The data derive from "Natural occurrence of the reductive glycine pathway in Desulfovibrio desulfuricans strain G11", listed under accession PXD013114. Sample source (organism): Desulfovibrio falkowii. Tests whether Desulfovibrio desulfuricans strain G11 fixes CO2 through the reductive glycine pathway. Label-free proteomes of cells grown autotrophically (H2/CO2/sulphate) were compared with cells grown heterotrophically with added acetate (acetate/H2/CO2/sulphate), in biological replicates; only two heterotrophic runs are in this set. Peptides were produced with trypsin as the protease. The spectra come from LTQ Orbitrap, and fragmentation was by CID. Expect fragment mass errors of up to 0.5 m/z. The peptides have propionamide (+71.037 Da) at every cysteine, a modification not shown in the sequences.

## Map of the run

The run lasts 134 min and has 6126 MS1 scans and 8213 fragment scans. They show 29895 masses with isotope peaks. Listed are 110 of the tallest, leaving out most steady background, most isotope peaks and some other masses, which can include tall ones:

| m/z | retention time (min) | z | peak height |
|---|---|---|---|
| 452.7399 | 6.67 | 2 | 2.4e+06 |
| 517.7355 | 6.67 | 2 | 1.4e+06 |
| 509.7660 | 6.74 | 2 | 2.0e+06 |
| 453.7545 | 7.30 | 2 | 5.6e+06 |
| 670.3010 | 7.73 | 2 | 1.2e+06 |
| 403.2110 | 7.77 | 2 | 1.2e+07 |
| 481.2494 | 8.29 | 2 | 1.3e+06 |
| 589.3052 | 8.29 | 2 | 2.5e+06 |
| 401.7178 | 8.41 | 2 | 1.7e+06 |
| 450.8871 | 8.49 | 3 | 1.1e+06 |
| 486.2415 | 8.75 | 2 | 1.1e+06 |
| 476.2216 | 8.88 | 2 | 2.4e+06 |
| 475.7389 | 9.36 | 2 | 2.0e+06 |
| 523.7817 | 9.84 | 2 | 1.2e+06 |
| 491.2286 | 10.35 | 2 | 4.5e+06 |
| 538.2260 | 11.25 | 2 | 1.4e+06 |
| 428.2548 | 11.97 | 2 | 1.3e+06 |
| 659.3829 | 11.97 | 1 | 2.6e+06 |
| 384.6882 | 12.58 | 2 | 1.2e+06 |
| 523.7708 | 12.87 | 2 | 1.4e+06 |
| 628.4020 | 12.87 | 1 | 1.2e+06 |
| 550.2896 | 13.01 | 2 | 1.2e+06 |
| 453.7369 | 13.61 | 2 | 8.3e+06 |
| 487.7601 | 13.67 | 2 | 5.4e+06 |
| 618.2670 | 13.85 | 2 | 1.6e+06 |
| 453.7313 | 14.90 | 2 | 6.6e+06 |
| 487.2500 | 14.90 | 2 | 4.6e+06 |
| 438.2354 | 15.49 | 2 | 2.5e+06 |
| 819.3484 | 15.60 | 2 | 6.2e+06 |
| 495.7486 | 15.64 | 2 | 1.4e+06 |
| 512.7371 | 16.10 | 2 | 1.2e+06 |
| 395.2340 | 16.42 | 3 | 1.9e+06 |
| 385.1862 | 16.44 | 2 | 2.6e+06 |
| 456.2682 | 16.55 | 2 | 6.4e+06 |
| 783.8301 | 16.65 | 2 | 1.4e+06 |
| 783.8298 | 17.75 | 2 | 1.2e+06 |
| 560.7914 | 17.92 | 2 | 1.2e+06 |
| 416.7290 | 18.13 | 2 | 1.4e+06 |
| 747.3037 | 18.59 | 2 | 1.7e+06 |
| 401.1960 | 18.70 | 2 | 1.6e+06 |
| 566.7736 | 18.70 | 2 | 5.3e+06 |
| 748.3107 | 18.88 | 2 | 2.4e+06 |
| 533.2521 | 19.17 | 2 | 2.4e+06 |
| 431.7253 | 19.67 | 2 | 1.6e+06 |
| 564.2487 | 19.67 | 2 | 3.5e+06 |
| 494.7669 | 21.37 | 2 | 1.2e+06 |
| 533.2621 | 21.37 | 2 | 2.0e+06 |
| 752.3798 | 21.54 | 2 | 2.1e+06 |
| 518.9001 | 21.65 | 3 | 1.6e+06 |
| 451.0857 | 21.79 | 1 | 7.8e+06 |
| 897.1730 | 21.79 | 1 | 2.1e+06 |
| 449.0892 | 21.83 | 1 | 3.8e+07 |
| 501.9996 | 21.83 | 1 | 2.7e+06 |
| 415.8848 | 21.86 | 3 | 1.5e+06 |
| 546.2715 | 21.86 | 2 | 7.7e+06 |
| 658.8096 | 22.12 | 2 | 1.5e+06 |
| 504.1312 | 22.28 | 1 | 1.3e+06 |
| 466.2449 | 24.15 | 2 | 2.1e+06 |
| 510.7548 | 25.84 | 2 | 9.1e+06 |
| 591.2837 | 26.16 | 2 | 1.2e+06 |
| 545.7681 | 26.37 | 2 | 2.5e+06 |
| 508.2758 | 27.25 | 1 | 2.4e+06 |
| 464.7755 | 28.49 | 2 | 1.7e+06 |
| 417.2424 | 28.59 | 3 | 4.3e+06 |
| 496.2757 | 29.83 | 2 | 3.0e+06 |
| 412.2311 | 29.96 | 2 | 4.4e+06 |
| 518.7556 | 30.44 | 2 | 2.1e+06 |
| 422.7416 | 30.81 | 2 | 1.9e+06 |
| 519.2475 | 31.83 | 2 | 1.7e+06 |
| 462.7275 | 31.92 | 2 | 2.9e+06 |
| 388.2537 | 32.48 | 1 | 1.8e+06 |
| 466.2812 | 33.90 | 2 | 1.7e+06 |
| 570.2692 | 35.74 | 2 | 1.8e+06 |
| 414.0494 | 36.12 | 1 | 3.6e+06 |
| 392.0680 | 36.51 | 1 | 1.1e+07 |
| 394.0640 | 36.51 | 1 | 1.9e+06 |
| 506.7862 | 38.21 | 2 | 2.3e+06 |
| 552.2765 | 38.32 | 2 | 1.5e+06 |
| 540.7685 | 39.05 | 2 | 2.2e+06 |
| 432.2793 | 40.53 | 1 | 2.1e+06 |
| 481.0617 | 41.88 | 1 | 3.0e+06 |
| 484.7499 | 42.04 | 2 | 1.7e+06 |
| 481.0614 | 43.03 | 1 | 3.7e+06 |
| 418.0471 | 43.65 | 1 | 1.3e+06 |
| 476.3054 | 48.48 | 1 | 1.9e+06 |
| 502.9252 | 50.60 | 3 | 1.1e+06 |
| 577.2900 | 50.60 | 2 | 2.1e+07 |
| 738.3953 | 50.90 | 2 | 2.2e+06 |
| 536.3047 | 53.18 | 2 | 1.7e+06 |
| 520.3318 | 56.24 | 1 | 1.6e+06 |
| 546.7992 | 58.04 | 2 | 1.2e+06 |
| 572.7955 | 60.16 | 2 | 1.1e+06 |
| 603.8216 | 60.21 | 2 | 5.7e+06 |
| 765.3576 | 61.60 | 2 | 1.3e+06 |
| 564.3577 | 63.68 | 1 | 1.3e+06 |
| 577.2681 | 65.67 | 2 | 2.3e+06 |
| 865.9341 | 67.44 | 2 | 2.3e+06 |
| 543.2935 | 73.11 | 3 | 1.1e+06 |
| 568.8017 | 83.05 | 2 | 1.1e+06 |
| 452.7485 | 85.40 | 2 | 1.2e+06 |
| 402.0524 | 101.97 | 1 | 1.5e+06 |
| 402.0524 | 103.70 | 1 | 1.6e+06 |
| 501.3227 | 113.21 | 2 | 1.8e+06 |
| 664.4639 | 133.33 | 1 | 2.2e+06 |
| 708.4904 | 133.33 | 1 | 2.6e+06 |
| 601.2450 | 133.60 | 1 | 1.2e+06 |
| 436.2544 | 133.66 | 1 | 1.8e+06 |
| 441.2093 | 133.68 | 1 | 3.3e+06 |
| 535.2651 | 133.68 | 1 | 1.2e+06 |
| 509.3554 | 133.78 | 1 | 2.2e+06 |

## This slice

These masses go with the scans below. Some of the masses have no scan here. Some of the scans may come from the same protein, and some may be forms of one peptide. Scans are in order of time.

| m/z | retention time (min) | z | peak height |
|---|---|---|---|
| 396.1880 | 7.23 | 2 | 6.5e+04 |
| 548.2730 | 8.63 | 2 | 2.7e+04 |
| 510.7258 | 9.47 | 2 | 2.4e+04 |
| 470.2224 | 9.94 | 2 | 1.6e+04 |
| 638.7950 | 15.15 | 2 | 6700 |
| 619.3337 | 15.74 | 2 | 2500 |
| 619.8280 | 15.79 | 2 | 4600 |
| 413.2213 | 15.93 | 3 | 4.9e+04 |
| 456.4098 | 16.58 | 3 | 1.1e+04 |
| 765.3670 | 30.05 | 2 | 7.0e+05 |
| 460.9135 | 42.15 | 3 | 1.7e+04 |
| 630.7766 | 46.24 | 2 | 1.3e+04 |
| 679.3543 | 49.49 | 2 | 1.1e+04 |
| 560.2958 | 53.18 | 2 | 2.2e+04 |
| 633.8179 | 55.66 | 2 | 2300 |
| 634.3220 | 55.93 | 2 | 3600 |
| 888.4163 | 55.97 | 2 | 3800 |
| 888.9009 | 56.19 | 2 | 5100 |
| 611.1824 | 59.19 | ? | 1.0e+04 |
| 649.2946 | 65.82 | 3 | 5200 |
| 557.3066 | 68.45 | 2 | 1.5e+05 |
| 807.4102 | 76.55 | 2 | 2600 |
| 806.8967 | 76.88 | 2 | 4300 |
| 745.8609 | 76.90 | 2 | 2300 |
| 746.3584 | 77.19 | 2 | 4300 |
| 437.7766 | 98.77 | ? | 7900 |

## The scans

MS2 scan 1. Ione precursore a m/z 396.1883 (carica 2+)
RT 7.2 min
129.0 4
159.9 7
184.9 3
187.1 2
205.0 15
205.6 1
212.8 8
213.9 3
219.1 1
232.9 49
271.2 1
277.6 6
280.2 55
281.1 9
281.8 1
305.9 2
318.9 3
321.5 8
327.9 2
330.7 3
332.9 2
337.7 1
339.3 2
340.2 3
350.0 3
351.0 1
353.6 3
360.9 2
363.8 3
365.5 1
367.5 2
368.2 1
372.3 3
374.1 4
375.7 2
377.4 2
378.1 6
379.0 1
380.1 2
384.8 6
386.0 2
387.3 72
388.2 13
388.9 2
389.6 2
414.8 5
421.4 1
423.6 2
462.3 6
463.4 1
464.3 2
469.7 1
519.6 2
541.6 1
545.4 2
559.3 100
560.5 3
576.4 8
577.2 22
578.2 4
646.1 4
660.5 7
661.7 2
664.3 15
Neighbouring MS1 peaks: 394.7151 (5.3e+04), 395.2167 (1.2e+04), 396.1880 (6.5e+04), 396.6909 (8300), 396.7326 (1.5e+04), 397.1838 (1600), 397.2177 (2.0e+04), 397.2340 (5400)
Candidate peptides:
  MTPTGER: 0.40
Labelled peaks: 205.0 (a2), 232.9 (b2), 280.2 (y5(2+)), 387.3 (precursor-18(2+)), 462.3 (y4), 463.4 (y4 13C), 559.3 (y5), 560.5 (y5 13C), 660.5 (y6)

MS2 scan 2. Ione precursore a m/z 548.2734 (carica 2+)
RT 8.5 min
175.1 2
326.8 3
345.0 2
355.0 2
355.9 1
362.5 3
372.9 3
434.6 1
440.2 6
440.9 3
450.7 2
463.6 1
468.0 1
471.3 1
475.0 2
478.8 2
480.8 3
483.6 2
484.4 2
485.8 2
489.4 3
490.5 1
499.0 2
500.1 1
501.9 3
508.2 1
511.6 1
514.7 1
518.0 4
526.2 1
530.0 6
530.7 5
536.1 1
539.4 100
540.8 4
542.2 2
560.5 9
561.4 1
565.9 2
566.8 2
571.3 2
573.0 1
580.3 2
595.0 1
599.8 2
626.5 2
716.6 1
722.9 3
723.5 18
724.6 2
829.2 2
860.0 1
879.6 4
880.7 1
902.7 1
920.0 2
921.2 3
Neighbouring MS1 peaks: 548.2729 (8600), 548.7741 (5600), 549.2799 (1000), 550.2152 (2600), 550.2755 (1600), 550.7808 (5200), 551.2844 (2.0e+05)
Candidate peptides:
  ESGVYAEGKR: 0.99
Labelled peaks: 175.1 (y1), 362.5 (y6(2+)), 489.4 (y4), 490.5 (y4 13C), 539.4 (precursor-18(2+)), 560.5 (y5), 561.4 (y5 13C), 723.5 (y6), 724.6 (y6 13C), 879.6 (y8), 880.7 (y8 13C)

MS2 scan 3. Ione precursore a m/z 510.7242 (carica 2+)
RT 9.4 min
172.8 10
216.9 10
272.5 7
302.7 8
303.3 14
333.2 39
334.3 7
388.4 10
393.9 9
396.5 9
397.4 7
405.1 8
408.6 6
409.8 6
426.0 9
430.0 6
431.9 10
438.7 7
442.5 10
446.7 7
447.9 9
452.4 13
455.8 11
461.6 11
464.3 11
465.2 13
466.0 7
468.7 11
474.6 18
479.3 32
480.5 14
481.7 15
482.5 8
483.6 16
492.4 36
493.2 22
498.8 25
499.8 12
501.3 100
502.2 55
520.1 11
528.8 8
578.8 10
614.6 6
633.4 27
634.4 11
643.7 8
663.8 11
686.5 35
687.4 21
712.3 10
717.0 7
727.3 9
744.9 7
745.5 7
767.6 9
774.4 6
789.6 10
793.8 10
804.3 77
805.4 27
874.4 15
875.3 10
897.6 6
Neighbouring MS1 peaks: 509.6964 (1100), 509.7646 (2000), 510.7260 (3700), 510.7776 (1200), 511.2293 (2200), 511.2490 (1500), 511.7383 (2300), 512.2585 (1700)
Candidate peptides:
  TDGNLEDEK: 0.95
Labelled peaks: 501.3 (b5), 520.1 (y4), 633.4 (y5), 634.4 (y5 13C), 727.3 (b7-18), 745.5 (b7), 804.3 (y7), 805.4 (y7 13C), 874.4 (b8), 875.3 (b8 13C)

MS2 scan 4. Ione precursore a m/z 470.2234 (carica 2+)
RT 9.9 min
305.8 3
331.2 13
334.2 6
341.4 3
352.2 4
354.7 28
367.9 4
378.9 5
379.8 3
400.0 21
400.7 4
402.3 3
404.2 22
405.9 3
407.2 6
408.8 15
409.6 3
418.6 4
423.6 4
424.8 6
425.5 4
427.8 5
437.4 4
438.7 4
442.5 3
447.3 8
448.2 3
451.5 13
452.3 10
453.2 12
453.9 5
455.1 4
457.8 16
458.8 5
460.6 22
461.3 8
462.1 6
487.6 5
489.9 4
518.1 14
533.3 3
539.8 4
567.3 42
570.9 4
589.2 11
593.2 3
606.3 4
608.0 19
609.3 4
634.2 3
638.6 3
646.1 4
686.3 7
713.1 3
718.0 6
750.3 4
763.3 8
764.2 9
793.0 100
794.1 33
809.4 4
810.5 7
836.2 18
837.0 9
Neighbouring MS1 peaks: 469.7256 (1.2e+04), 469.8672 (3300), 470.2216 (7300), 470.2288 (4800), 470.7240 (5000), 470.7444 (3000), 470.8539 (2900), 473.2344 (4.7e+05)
Candidate peptides:
  ESGVYAEGK: 0.90
Labelled peaks: 404.2 (y4), 567.3 (y5), 589.2 (b6-18), 810.5 (y8)

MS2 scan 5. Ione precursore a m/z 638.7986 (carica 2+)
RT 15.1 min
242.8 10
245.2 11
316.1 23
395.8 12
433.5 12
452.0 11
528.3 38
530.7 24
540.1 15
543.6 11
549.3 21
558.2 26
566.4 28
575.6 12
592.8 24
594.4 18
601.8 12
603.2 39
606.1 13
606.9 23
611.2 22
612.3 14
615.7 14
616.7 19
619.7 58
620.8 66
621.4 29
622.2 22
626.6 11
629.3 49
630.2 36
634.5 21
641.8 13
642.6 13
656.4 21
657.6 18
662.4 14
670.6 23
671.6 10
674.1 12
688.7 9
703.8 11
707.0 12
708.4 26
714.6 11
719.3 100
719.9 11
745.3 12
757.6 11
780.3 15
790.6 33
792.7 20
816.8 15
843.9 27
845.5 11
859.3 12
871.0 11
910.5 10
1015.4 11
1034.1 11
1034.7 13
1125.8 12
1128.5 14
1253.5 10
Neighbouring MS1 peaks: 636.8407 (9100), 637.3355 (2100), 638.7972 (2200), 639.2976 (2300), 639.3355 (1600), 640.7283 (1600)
Candidate peptides:
  ELDEAPSTEGTK: 0.90
Labelled peaks: 395.8 (y8(2+)), 540.1 (b5-18), 558.2 (b5), 719.3 (y7), 790.6 (y8)

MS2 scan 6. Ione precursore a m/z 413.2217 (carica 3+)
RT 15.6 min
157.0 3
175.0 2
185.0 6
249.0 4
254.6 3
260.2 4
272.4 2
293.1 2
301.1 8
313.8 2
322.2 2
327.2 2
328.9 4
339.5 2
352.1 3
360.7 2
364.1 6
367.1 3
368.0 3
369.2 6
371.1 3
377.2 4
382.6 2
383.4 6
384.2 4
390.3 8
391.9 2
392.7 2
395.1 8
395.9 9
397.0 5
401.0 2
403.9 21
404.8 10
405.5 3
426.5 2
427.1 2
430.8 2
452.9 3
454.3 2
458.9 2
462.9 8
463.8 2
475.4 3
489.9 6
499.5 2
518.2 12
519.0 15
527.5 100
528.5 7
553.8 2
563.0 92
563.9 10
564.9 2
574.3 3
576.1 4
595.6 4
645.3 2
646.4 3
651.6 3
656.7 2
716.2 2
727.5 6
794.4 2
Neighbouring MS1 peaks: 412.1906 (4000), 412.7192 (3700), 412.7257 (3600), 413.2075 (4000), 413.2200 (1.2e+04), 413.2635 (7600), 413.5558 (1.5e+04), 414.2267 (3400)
Candidate peptides:
  LAEAHAAGQELK: 0.99
Labelled peaks: 260.2 (y2), 518.2 (y10-18(2+)), 527.5 (y10(2+)), 563.0 (y11(2+)), 574.3 (y5), 645.3 (y6)

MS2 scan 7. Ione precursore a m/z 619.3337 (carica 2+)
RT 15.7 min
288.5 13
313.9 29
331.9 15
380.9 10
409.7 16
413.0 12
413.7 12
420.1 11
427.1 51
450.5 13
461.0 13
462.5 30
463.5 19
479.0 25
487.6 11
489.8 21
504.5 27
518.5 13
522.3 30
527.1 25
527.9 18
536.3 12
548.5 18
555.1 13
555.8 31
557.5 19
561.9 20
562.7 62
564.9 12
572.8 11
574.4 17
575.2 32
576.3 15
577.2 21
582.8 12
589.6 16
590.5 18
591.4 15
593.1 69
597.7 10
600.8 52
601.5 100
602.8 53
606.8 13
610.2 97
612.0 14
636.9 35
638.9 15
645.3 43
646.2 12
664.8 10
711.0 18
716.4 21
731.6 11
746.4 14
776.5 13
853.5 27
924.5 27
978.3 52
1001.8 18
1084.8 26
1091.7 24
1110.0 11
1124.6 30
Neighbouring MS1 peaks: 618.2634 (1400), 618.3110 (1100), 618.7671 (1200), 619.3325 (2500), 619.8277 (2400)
Same neutral mass as scan 6, in a different charge state and at about the same time. Recurring here: that scan's y5, y6 and y11(2+).
Candidate peptides:
  LAEAHAAGQELK: 0.90
Labelled peaks: 427.1 (y8(2+)), 522.3 (b5), 562.7 (y11(2+)), 574.4 (y5), 575.2 (b6-18), 576.3 (b6-18 13C), 593.1 (b6), 610.2 (precursor-18(2+)), 645.3 (y6), 646.2 (y6 13C), 716.4 (y7), 853.5 (y8), 924.5 (y9), 978.3 (b10), 1091.7 (b11), 1124.6 (y11)

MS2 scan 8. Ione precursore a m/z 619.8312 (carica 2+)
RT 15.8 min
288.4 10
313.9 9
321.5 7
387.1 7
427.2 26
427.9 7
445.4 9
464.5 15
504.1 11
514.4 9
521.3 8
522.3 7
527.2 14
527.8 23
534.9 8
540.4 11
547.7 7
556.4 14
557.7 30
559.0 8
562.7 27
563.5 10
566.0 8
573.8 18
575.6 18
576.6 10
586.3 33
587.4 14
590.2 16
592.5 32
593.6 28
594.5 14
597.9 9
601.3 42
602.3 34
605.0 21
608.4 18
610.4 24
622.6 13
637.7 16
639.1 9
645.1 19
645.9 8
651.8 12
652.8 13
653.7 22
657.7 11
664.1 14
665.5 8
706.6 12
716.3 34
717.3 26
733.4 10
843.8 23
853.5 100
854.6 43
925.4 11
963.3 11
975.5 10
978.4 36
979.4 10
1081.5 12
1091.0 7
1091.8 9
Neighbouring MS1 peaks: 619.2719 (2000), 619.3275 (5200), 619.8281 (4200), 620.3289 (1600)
Candidate peptides:
  LAEAHAAGQELK picked at isotope +1: 0.99
Labelled peaks: 427.2 (y8(2+)), 504.1 (b5-18), 527.2 (y10(2+)), 562.7 (y11(2+)), 610.4 (precursor-18(2+)), 664.1 (b7), 716.3 (y7), 853.5 (y8), 854.6 (y8 13C), 978.4 (b10), 979.4 (b10 13C)

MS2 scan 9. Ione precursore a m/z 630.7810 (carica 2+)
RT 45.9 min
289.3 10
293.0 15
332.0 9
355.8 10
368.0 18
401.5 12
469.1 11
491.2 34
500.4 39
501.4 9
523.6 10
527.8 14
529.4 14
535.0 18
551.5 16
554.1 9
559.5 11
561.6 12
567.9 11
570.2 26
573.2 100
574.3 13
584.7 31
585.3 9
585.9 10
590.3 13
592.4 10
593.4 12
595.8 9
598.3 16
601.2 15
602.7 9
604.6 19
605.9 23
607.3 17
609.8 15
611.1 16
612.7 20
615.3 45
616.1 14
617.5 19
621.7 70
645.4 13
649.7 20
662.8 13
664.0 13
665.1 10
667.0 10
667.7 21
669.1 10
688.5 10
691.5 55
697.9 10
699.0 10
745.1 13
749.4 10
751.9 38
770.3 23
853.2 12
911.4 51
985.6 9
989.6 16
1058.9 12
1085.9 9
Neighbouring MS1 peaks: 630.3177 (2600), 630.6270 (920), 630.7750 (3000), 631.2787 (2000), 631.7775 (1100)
Candidate peptides:
  DSFGYTVSDNR: 0.99
Labelled peaks: 289.3 (y2), 332.0 (b3-18), 491.2 (y4), 570.2 (b5), 573.2 (y10(2+)), 590.3 (y5), 621.7 (precursor-18(2+)), 691.5 (y6), 770.3 (b7), 911.4 (y8)

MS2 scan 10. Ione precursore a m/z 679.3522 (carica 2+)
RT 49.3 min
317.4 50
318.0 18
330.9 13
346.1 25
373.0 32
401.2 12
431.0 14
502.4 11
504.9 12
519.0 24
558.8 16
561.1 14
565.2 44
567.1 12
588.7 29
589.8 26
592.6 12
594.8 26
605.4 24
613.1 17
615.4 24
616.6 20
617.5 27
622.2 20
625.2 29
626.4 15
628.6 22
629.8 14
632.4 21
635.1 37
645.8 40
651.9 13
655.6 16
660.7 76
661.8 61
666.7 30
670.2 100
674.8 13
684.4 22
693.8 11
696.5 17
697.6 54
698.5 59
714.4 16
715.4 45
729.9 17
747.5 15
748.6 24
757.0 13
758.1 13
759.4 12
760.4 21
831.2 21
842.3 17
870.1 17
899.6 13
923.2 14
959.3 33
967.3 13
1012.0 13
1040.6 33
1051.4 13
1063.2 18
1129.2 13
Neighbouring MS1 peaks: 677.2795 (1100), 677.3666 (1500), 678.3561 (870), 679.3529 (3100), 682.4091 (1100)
Candidate peptides:
  VEVADVEQGIGNK: 0.95
Labelled peaks: 318.0 (y3), 565.2 (y11(2+)), 670.2 (precursor-18(2+)), 959.3 (y9), 1040.6 (b10)

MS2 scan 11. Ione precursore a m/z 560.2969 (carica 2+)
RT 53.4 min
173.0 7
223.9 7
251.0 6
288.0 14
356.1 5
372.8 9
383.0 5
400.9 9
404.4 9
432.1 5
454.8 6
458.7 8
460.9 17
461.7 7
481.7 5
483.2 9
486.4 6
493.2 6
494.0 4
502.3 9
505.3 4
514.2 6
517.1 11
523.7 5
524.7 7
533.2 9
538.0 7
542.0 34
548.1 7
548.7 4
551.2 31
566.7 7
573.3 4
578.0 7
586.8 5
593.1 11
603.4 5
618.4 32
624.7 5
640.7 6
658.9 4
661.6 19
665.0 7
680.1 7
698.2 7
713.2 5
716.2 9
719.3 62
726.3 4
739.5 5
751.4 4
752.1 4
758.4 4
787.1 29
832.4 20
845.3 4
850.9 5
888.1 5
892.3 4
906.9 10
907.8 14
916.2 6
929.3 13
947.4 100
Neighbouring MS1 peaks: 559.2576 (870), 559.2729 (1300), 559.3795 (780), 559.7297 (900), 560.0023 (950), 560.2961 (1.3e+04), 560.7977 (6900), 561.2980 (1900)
Candidate peptides:
  TADLTTLAEGK: 0.99
Labelled peaks: 173.0 (b2), 288.0 (b3), 383.0 (b4-18), 400.9 (b4), 404.4 (y4), 502.3 (b5), 517.1 (y5), 551.2 (precursor-18(2+)), 618.4 (y6), 698.2 (b7-18), 716.2 (b7), 719.3 (y7), 787.1 (b8), 832.4 (y8), 916.2 (b9), 929.3 (y9-18), 947.4 (y9)

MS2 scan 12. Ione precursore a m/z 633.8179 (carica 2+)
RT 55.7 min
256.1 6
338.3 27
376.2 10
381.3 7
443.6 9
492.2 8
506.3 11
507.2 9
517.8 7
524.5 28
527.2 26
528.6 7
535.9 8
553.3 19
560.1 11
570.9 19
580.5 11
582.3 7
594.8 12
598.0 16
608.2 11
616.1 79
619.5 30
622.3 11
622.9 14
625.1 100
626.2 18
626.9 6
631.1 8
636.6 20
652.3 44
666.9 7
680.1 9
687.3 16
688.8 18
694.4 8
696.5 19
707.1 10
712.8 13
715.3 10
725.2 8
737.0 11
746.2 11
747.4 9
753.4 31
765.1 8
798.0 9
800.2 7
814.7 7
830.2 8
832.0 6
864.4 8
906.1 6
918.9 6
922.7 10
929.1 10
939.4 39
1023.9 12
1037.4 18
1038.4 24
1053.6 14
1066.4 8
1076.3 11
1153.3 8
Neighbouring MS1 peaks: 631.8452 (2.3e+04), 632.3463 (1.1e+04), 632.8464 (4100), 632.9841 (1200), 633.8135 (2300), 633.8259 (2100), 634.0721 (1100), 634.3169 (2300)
Candidate peptides:
  LTIDQATGEYR: 0.99
Labelled peaks: 338.3 (y2), 443.6 (b4), 506.3 (y4-18), 517.8 (y9-18(2+)), 524.5 (y4), 527.2 (y9(2+)), 553.3 (b5-18), 625.1 (precursor-18(2+)), 696.5 (y6), 939.4 (y8)

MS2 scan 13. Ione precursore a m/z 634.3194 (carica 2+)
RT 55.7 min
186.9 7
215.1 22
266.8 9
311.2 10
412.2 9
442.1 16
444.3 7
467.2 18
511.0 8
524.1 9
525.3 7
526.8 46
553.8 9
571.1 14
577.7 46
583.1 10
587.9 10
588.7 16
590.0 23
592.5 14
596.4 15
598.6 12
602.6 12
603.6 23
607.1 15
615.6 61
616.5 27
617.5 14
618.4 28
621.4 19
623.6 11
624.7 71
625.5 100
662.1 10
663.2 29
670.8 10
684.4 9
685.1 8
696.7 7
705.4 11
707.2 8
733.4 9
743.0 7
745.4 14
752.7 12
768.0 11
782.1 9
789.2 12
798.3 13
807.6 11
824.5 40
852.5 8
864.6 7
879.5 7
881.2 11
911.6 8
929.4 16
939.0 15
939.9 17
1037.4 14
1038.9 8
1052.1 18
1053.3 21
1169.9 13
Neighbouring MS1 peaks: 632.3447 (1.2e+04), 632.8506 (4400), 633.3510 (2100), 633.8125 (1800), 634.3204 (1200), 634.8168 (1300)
Candidate peptides:
  LTIDQATGEYR picked at isotope +1: 0.99
Labelled peaks: 186.9 (a2), 215.1 (b2), 467.2 (y3), 524.1 (y4), 526.8 (y9(2+)), 571.1 (b5), 577.7 (y10(2+)), 624.7 (precursor-18(2+)), 824.5 (y7), 929.4 (b9)

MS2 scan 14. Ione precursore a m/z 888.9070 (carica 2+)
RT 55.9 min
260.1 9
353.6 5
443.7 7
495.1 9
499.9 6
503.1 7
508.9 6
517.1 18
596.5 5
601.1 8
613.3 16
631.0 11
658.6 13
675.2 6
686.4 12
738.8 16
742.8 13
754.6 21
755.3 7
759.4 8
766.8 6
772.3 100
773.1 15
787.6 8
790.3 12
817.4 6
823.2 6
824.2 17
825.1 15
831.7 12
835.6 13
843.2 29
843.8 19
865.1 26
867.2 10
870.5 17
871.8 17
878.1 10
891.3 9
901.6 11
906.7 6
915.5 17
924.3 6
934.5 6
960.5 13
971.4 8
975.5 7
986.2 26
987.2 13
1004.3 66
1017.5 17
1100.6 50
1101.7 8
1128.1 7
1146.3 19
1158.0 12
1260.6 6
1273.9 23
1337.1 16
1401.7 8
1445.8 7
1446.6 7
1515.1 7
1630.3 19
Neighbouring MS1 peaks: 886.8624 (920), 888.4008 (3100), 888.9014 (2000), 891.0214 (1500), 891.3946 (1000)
Candidate peptides:
  DGSGWQQCAPGTEGAIK picked at isotope +1: 0.99
Labelled peaks: 260.1 (y2 or b3), 503.1 (b5), 517.1 (y5), 601.1 (y6-17), 613.3 (b6-18), 631.0 (b6), 675.2 (y7), 755.3 (y8-17), 759.4 (b7), 772.3 (y8), 773.1 (y8 13C), 843.2 (y9), 986.2 (b9-18), 987.2 (b9-18 13C), 1004.3 (b9), 1017.5 (y10)

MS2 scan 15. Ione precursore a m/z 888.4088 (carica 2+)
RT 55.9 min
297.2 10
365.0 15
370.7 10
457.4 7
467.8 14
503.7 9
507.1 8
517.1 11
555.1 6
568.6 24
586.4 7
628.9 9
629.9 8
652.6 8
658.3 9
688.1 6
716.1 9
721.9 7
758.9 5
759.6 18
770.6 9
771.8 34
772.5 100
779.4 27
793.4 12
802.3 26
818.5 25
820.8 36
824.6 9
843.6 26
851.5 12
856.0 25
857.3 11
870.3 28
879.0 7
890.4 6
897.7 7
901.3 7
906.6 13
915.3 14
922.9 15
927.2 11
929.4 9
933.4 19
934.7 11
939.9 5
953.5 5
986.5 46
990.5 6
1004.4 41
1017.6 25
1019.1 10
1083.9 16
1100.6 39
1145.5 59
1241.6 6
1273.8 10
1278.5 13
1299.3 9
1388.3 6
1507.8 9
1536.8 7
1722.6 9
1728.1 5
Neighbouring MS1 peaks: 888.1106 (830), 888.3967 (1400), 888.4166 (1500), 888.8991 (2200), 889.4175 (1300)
Candidate peptides:
  DGSGWQQCAPGTEGAIK: 0.99
Labelled peaks: 758.9 (y14(2+)), 759.6 (b7), 772.5 (y8), 843.6 (y9), 933.4 (b8), 986.5 (b9-18), 1004.4 (b9), 1017.6 (y10), 1145.5 (y11), 1241.6 (b12-18), 1273.8 (y12)

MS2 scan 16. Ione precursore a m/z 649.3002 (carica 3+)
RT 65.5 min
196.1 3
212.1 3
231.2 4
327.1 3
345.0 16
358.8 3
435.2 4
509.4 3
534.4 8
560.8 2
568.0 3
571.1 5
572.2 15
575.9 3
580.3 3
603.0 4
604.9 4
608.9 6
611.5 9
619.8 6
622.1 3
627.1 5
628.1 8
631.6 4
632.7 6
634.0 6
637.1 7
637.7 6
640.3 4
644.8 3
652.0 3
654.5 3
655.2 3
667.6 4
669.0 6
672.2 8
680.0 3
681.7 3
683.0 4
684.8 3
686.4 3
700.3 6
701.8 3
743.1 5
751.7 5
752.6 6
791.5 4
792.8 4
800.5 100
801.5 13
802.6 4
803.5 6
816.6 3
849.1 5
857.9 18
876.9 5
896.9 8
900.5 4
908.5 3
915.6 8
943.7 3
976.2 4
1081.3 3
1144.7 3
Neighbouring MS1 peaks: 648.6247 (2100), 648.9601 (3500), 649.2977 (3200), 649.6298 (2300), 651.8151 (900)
Candidate peptides:
  GGDDPTFINTGDLNQDHK picked at isotope +2: 0.99
Labelled peaks: 212.1 (b3-18), 327.1 (b4-18), 345.0 (b4), 534.4 (y14(3+)), 572.2 (y15(3+)), 672.2 (b7-18), 800.5 (y14(2+)), 803.5 (b8), 857.9 (y15(2+)), 908.5 (y8-18), 915.6 (y16(2+))

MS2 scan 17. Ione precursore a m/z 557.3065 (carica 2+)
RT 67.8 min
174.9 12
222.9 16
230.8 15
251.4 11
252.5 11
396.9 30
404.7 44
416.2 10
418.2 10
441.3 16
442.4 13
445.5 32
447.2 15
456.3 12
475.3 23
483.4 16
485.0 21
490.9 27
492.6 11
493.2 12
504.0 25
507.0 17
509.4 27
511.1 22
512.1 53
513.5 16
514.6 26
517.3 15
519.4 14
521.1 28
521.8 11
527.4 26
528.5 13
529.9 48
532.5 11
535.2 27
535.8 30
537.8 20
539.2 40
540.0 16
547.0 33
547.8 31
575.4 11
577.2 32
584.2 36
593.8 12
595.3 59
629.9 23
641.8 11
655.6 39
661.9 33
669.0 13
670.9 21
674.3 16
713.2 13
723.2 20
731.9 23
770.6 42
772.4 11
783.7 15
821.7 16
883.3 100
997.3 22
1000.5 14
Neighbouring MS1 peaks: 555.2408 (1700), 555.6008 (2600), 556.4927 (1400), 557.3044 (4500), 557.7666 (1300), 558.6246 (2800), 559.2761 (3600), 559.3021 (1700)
Candidate peptides:
  MVLDAPQIAR: 0.99
Labelled peaks: 174.9 (y1), 230.8 (b2), 512.1 (b5-18), 529.9 (b5), 584.2 (y5), 655.6 (y6), 883.3 (y8)

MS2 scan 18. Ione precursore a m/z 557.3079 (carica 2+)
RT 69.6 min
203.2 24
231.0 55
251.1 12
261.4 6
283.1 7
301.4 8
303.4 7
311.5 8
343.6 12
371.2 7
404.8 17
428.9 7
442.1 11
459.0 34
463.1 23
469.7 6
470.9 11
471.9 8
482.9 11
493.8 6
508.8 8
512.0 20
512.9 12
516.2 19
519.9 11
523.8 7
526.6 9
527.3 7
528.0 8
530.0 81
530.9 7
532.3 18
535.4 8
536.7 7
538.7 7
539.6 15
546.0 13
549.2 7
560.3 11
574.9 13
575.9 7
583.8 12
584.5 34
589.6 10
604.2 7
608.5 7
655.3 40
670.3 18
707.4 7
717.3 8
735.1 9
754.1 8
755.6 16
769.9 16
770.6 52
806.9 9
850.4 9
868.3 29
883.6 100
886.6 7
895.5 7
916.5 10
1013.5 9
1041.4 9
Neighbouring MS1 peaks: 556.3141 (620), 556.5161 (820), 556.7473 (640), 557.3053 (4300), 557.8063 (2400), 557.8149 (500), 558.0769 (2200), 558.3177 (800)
The same precursor as scan 17, but 2 min later. The peaks in common include scan 17's b2, b5, y5, y6 and y8.
Candidate peptides:
  MVLDAPQIAR: 0.99
Labelled peaks: 203.2 (a2), 231.0 (b2), 442.1 (y8(2+) or b4-17), 459.0 (b4), 530.0 (b5), 530.9 (b5 13C), 584.5 (y5), 655.3 (y6), 770.6 (y7), 850.4 (b8-18), 868.3 (b8), 883.6 (y8)

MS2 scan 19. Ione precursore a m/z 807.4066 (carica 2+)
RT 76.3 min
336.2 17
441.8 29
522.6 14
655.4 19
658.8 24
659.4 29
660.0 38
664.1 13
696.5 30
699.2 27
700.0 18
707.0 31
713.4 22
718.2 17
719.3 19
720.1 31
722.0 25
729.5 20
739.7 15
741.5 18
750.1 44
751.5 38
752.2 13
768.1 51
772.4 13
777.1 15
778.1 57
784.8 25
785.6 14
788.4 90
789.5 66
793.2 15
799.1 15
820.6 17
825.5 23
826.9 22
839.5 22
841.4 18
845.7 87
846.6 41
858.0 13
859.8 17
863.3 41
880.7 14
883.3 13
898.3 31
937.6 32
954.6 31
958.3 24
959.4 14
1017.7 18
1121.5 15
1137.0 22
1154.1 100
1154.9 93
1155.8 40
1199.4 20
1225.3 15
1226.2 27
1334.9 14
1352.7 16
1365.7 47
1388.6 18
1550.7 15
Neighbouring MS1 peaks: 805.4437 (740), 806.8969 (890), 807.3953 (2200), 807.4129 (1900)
Candidate peptides:
  GTNDAPVLGEPQWTK picked at isotope +1: 0.99
Labelled peaks: 655.4 (b7), 659.4 (y5), 788.4 (y6), 825.5 (b9), 845.7 (y7), 846.6 (y7 13C), 954.6 (b10), 958.3 (y8), 959.4 (y8 13C), 1365.7 (b13)

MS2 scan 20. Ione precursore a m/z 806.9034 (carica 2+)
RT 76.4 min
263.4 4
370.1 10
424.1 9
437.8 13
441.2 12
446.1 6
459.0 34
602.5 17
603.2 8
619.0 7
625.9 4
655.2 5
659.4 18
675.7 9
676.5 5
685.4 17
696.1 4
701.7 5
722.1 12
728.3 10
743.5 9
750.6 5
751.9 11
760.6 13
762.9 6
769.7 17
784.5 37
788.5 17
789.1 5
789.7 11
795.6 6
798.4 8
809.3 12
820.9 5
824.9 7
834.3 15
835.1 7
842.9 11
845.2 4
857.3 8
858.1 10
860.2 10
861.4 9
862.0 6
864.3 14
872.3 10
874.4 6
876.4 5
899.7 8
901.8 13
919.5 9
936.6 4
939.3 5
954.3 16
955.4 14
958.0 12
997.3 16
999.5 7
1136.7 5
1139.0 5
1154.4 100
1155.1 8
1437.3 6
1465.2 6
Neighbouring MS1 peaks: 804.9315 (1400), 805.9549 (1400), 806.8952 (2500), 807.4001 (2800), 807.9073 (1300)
Candidate peptides:
  GTNDAPVLGEPQWTK: 0.90
Labelled peaks: 370.1 (b4-18), 441.2 (b5-18), 459.0 (b5), 655.2 (b7), 659.4 (y5), 788.5 (y6), 845.2 (y7), 954.3 (b10), 1136.7 (y10-18), 1154.4 (y10)

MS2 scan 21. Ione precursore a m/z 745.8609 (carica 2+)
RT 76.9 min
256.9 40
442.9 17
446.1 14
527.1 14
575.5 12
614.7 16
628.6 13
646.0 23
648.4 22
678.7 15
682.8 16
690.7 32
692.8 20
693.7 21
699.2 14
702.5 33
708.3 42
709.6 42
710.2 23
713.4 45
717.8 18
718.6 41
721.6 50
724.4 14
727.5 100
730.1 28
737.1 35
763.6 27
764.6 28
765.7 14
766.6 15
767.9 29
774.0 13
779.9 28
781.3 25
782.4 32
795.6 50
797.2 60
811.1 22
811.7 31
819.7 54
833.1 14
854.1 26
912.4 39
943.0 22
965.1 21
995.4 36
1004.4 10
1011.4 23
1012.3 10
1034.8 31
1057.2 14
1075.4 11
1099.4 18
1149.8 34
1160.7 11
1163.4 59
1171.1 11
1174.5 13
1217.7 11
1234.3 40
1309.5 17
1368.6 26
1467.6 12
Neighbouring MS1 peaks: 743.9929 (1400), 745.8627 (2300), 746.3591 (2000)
Candidate peptides:
  NAAAENTLMEEVAK: 0.90
Labelled peaks: 256.9 (b3), 446.1 (y4), 737.1 (precursor-18(2+)), 1163.4 (y10), 1174.5 (b11), 1234.3 (y11)

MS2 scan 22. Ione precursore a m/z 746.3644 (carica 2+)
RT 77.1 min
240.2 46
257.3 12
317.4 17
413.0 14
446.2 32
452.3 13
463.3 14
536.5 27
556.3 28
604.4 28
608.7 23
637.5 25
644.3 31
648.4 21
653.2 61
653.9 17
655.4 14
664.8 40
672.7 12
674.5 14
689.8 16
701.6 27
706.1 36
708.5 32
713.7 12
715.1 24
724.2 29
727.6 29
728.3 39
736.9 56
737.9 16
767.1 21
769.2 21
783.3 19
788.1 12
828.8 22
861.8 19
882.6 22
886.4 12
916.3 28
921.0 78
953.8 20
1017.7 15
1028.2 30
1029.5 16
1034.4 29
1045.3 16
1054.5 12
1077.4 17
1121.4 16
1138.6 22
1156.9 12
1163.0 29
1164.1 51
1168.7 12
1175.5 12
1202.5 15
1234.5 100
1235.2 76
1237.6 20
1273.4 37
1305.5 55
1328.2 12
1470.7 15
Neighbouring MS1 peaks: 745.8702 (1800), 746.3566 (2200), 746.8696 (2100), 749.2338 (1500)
Candidate peptides:
  NAAAENTLMEEVAK picked at isotope +1: 0.99
Labelled peaks: 446.2 (y4), 653.2 (y12(2+)), 706.1 (y6), 736.9 (precursor-18(2+)), 916.3 (b9), 1034.4 (y9), 1045.3 (b10), 1234.5 (y11), 1273.4 (b12), 1305.5 (y12)

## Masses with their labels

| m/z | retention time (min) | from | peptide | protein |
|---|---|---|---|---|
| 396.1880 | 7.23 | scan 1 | MTPTGER (only a guess) | Sulfide/dihydroorotate dehydrogenase-like FAD/NAD-binding protein (A0ABQ0E4T3), if the peptide is right |
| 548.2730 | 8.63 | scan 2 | ESGVYAEGKR | Cadherin domain-containing protein (A0ABQ0EBK4) |
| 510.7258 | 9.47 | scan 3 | TDGNLEDEK | Cadherin domain-containing protein (A0ABQ0EBK4) |
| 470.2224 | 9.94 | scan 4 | ESGVYAEGK | Cadherin domain-containing protein (A0ABQ0EBK4) |
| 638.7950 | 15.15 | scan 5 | ELDEAPSTEGTK | Cadherin domain-containing protein (A0ABQ0EBK4) |
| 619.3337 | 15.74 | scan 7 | LAEAHAAGQELK | Cadherin domain-containing protein (A0ABQ0EBK4) |
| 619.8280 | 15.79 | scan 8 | LAEAHAAGQELK picked at isotope +1 | Cadherin domain-containing protein (A0ABQ0EBK4) |
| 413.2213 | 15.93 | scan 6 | LAEAHAAGQELK | Cadherin domain-containing protein (A0ABQ0EBK4) |
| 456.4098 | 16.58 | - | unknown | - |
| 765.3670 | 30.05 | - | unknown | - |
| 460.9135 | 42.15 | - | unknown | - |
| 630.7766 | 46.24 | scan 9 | DSFGYTVSDNR | Cadherin domain-containing protein (A0ABQ0EBK4) |
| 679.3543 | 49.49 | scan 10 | VEVADVEQGIGNK | Cadherin domain-containing protein (A0ABQ0EBK4) |
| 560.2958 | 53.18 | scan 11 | TADLTTLAEGK | Cadherin domain-containing protein (A0ABQ0EBK4) |
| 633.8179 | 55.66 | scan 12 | LTIDQATGEYR | Cadherin domain-containing protein (A0ABQ0EBK4) |
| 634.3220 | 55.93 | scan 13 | LTIDQATGEYR picked at isotope +1 | Cadherin domain-containing protein (A0ABQ0EBK4) |
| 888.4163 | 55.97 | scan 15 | DGSGWQQCAPGTEGAIK | Cadherin domain-containing protein (A0ABQ0EBK4) |
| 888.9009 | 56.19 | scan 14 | DGSGWQQCAPGTEGAIK picked at isotope +1 | Cadherin domain-containing protein (A0ABQ0EBK4) |
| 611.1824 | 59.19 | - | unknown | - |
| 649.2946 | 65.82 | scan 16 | GGDDPTFINTGDLNQDHK picked at isotope +2 | Cadherin domain-containing protein (A0ABQ0EBK4) |
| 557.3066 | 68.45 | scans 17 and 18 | MVLDAPQIAR | Sulfide/dihydroorotate dehydrogenase-like FAD/NAD-binding protein (A0ABQ0E4T3) |
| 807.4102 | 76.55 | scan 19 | GTNDAPVLGEPQWTK picked at isotope +1 | Cadherin domain-containing protein (A0ABQ0EBK4) |
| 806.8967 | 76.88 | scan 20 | GTNDAPVLGEPQWTK | Cadherin domain-containing protein (A0ABQ0EBK4) |
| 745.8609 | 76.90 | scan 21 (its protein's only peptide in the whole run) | NAAAENTLMEEVAK | CBS domain-containing protein (A0ABQ0E4Y0) (rests on one peptide) |
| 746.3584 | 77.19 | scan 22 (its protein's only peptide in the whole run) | NAAAENTLMEEVAK picked at isotope +1 | CBS domain-containing protein (A0ABQ0E4Y0) (rests on one peptide) |
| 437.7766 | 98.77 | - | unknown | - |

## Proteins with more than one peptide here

- Scans 2, 3, 4, 5, 6, 7, 8, 9, 10, 11, 12, 13, 14, 15, 16, 19 and 20: 12 peptides of Cadherin domain-containing protein (Defa_25010, A0ABQ0EBK4). These scans cover residues 659-668, 1120-1134, 1263-1280, 1326-1337, 1467-1479, 1513-1521, 1539-1549, 1553-1563, 2454-2470 and 2755-2777 of its 2989 residues.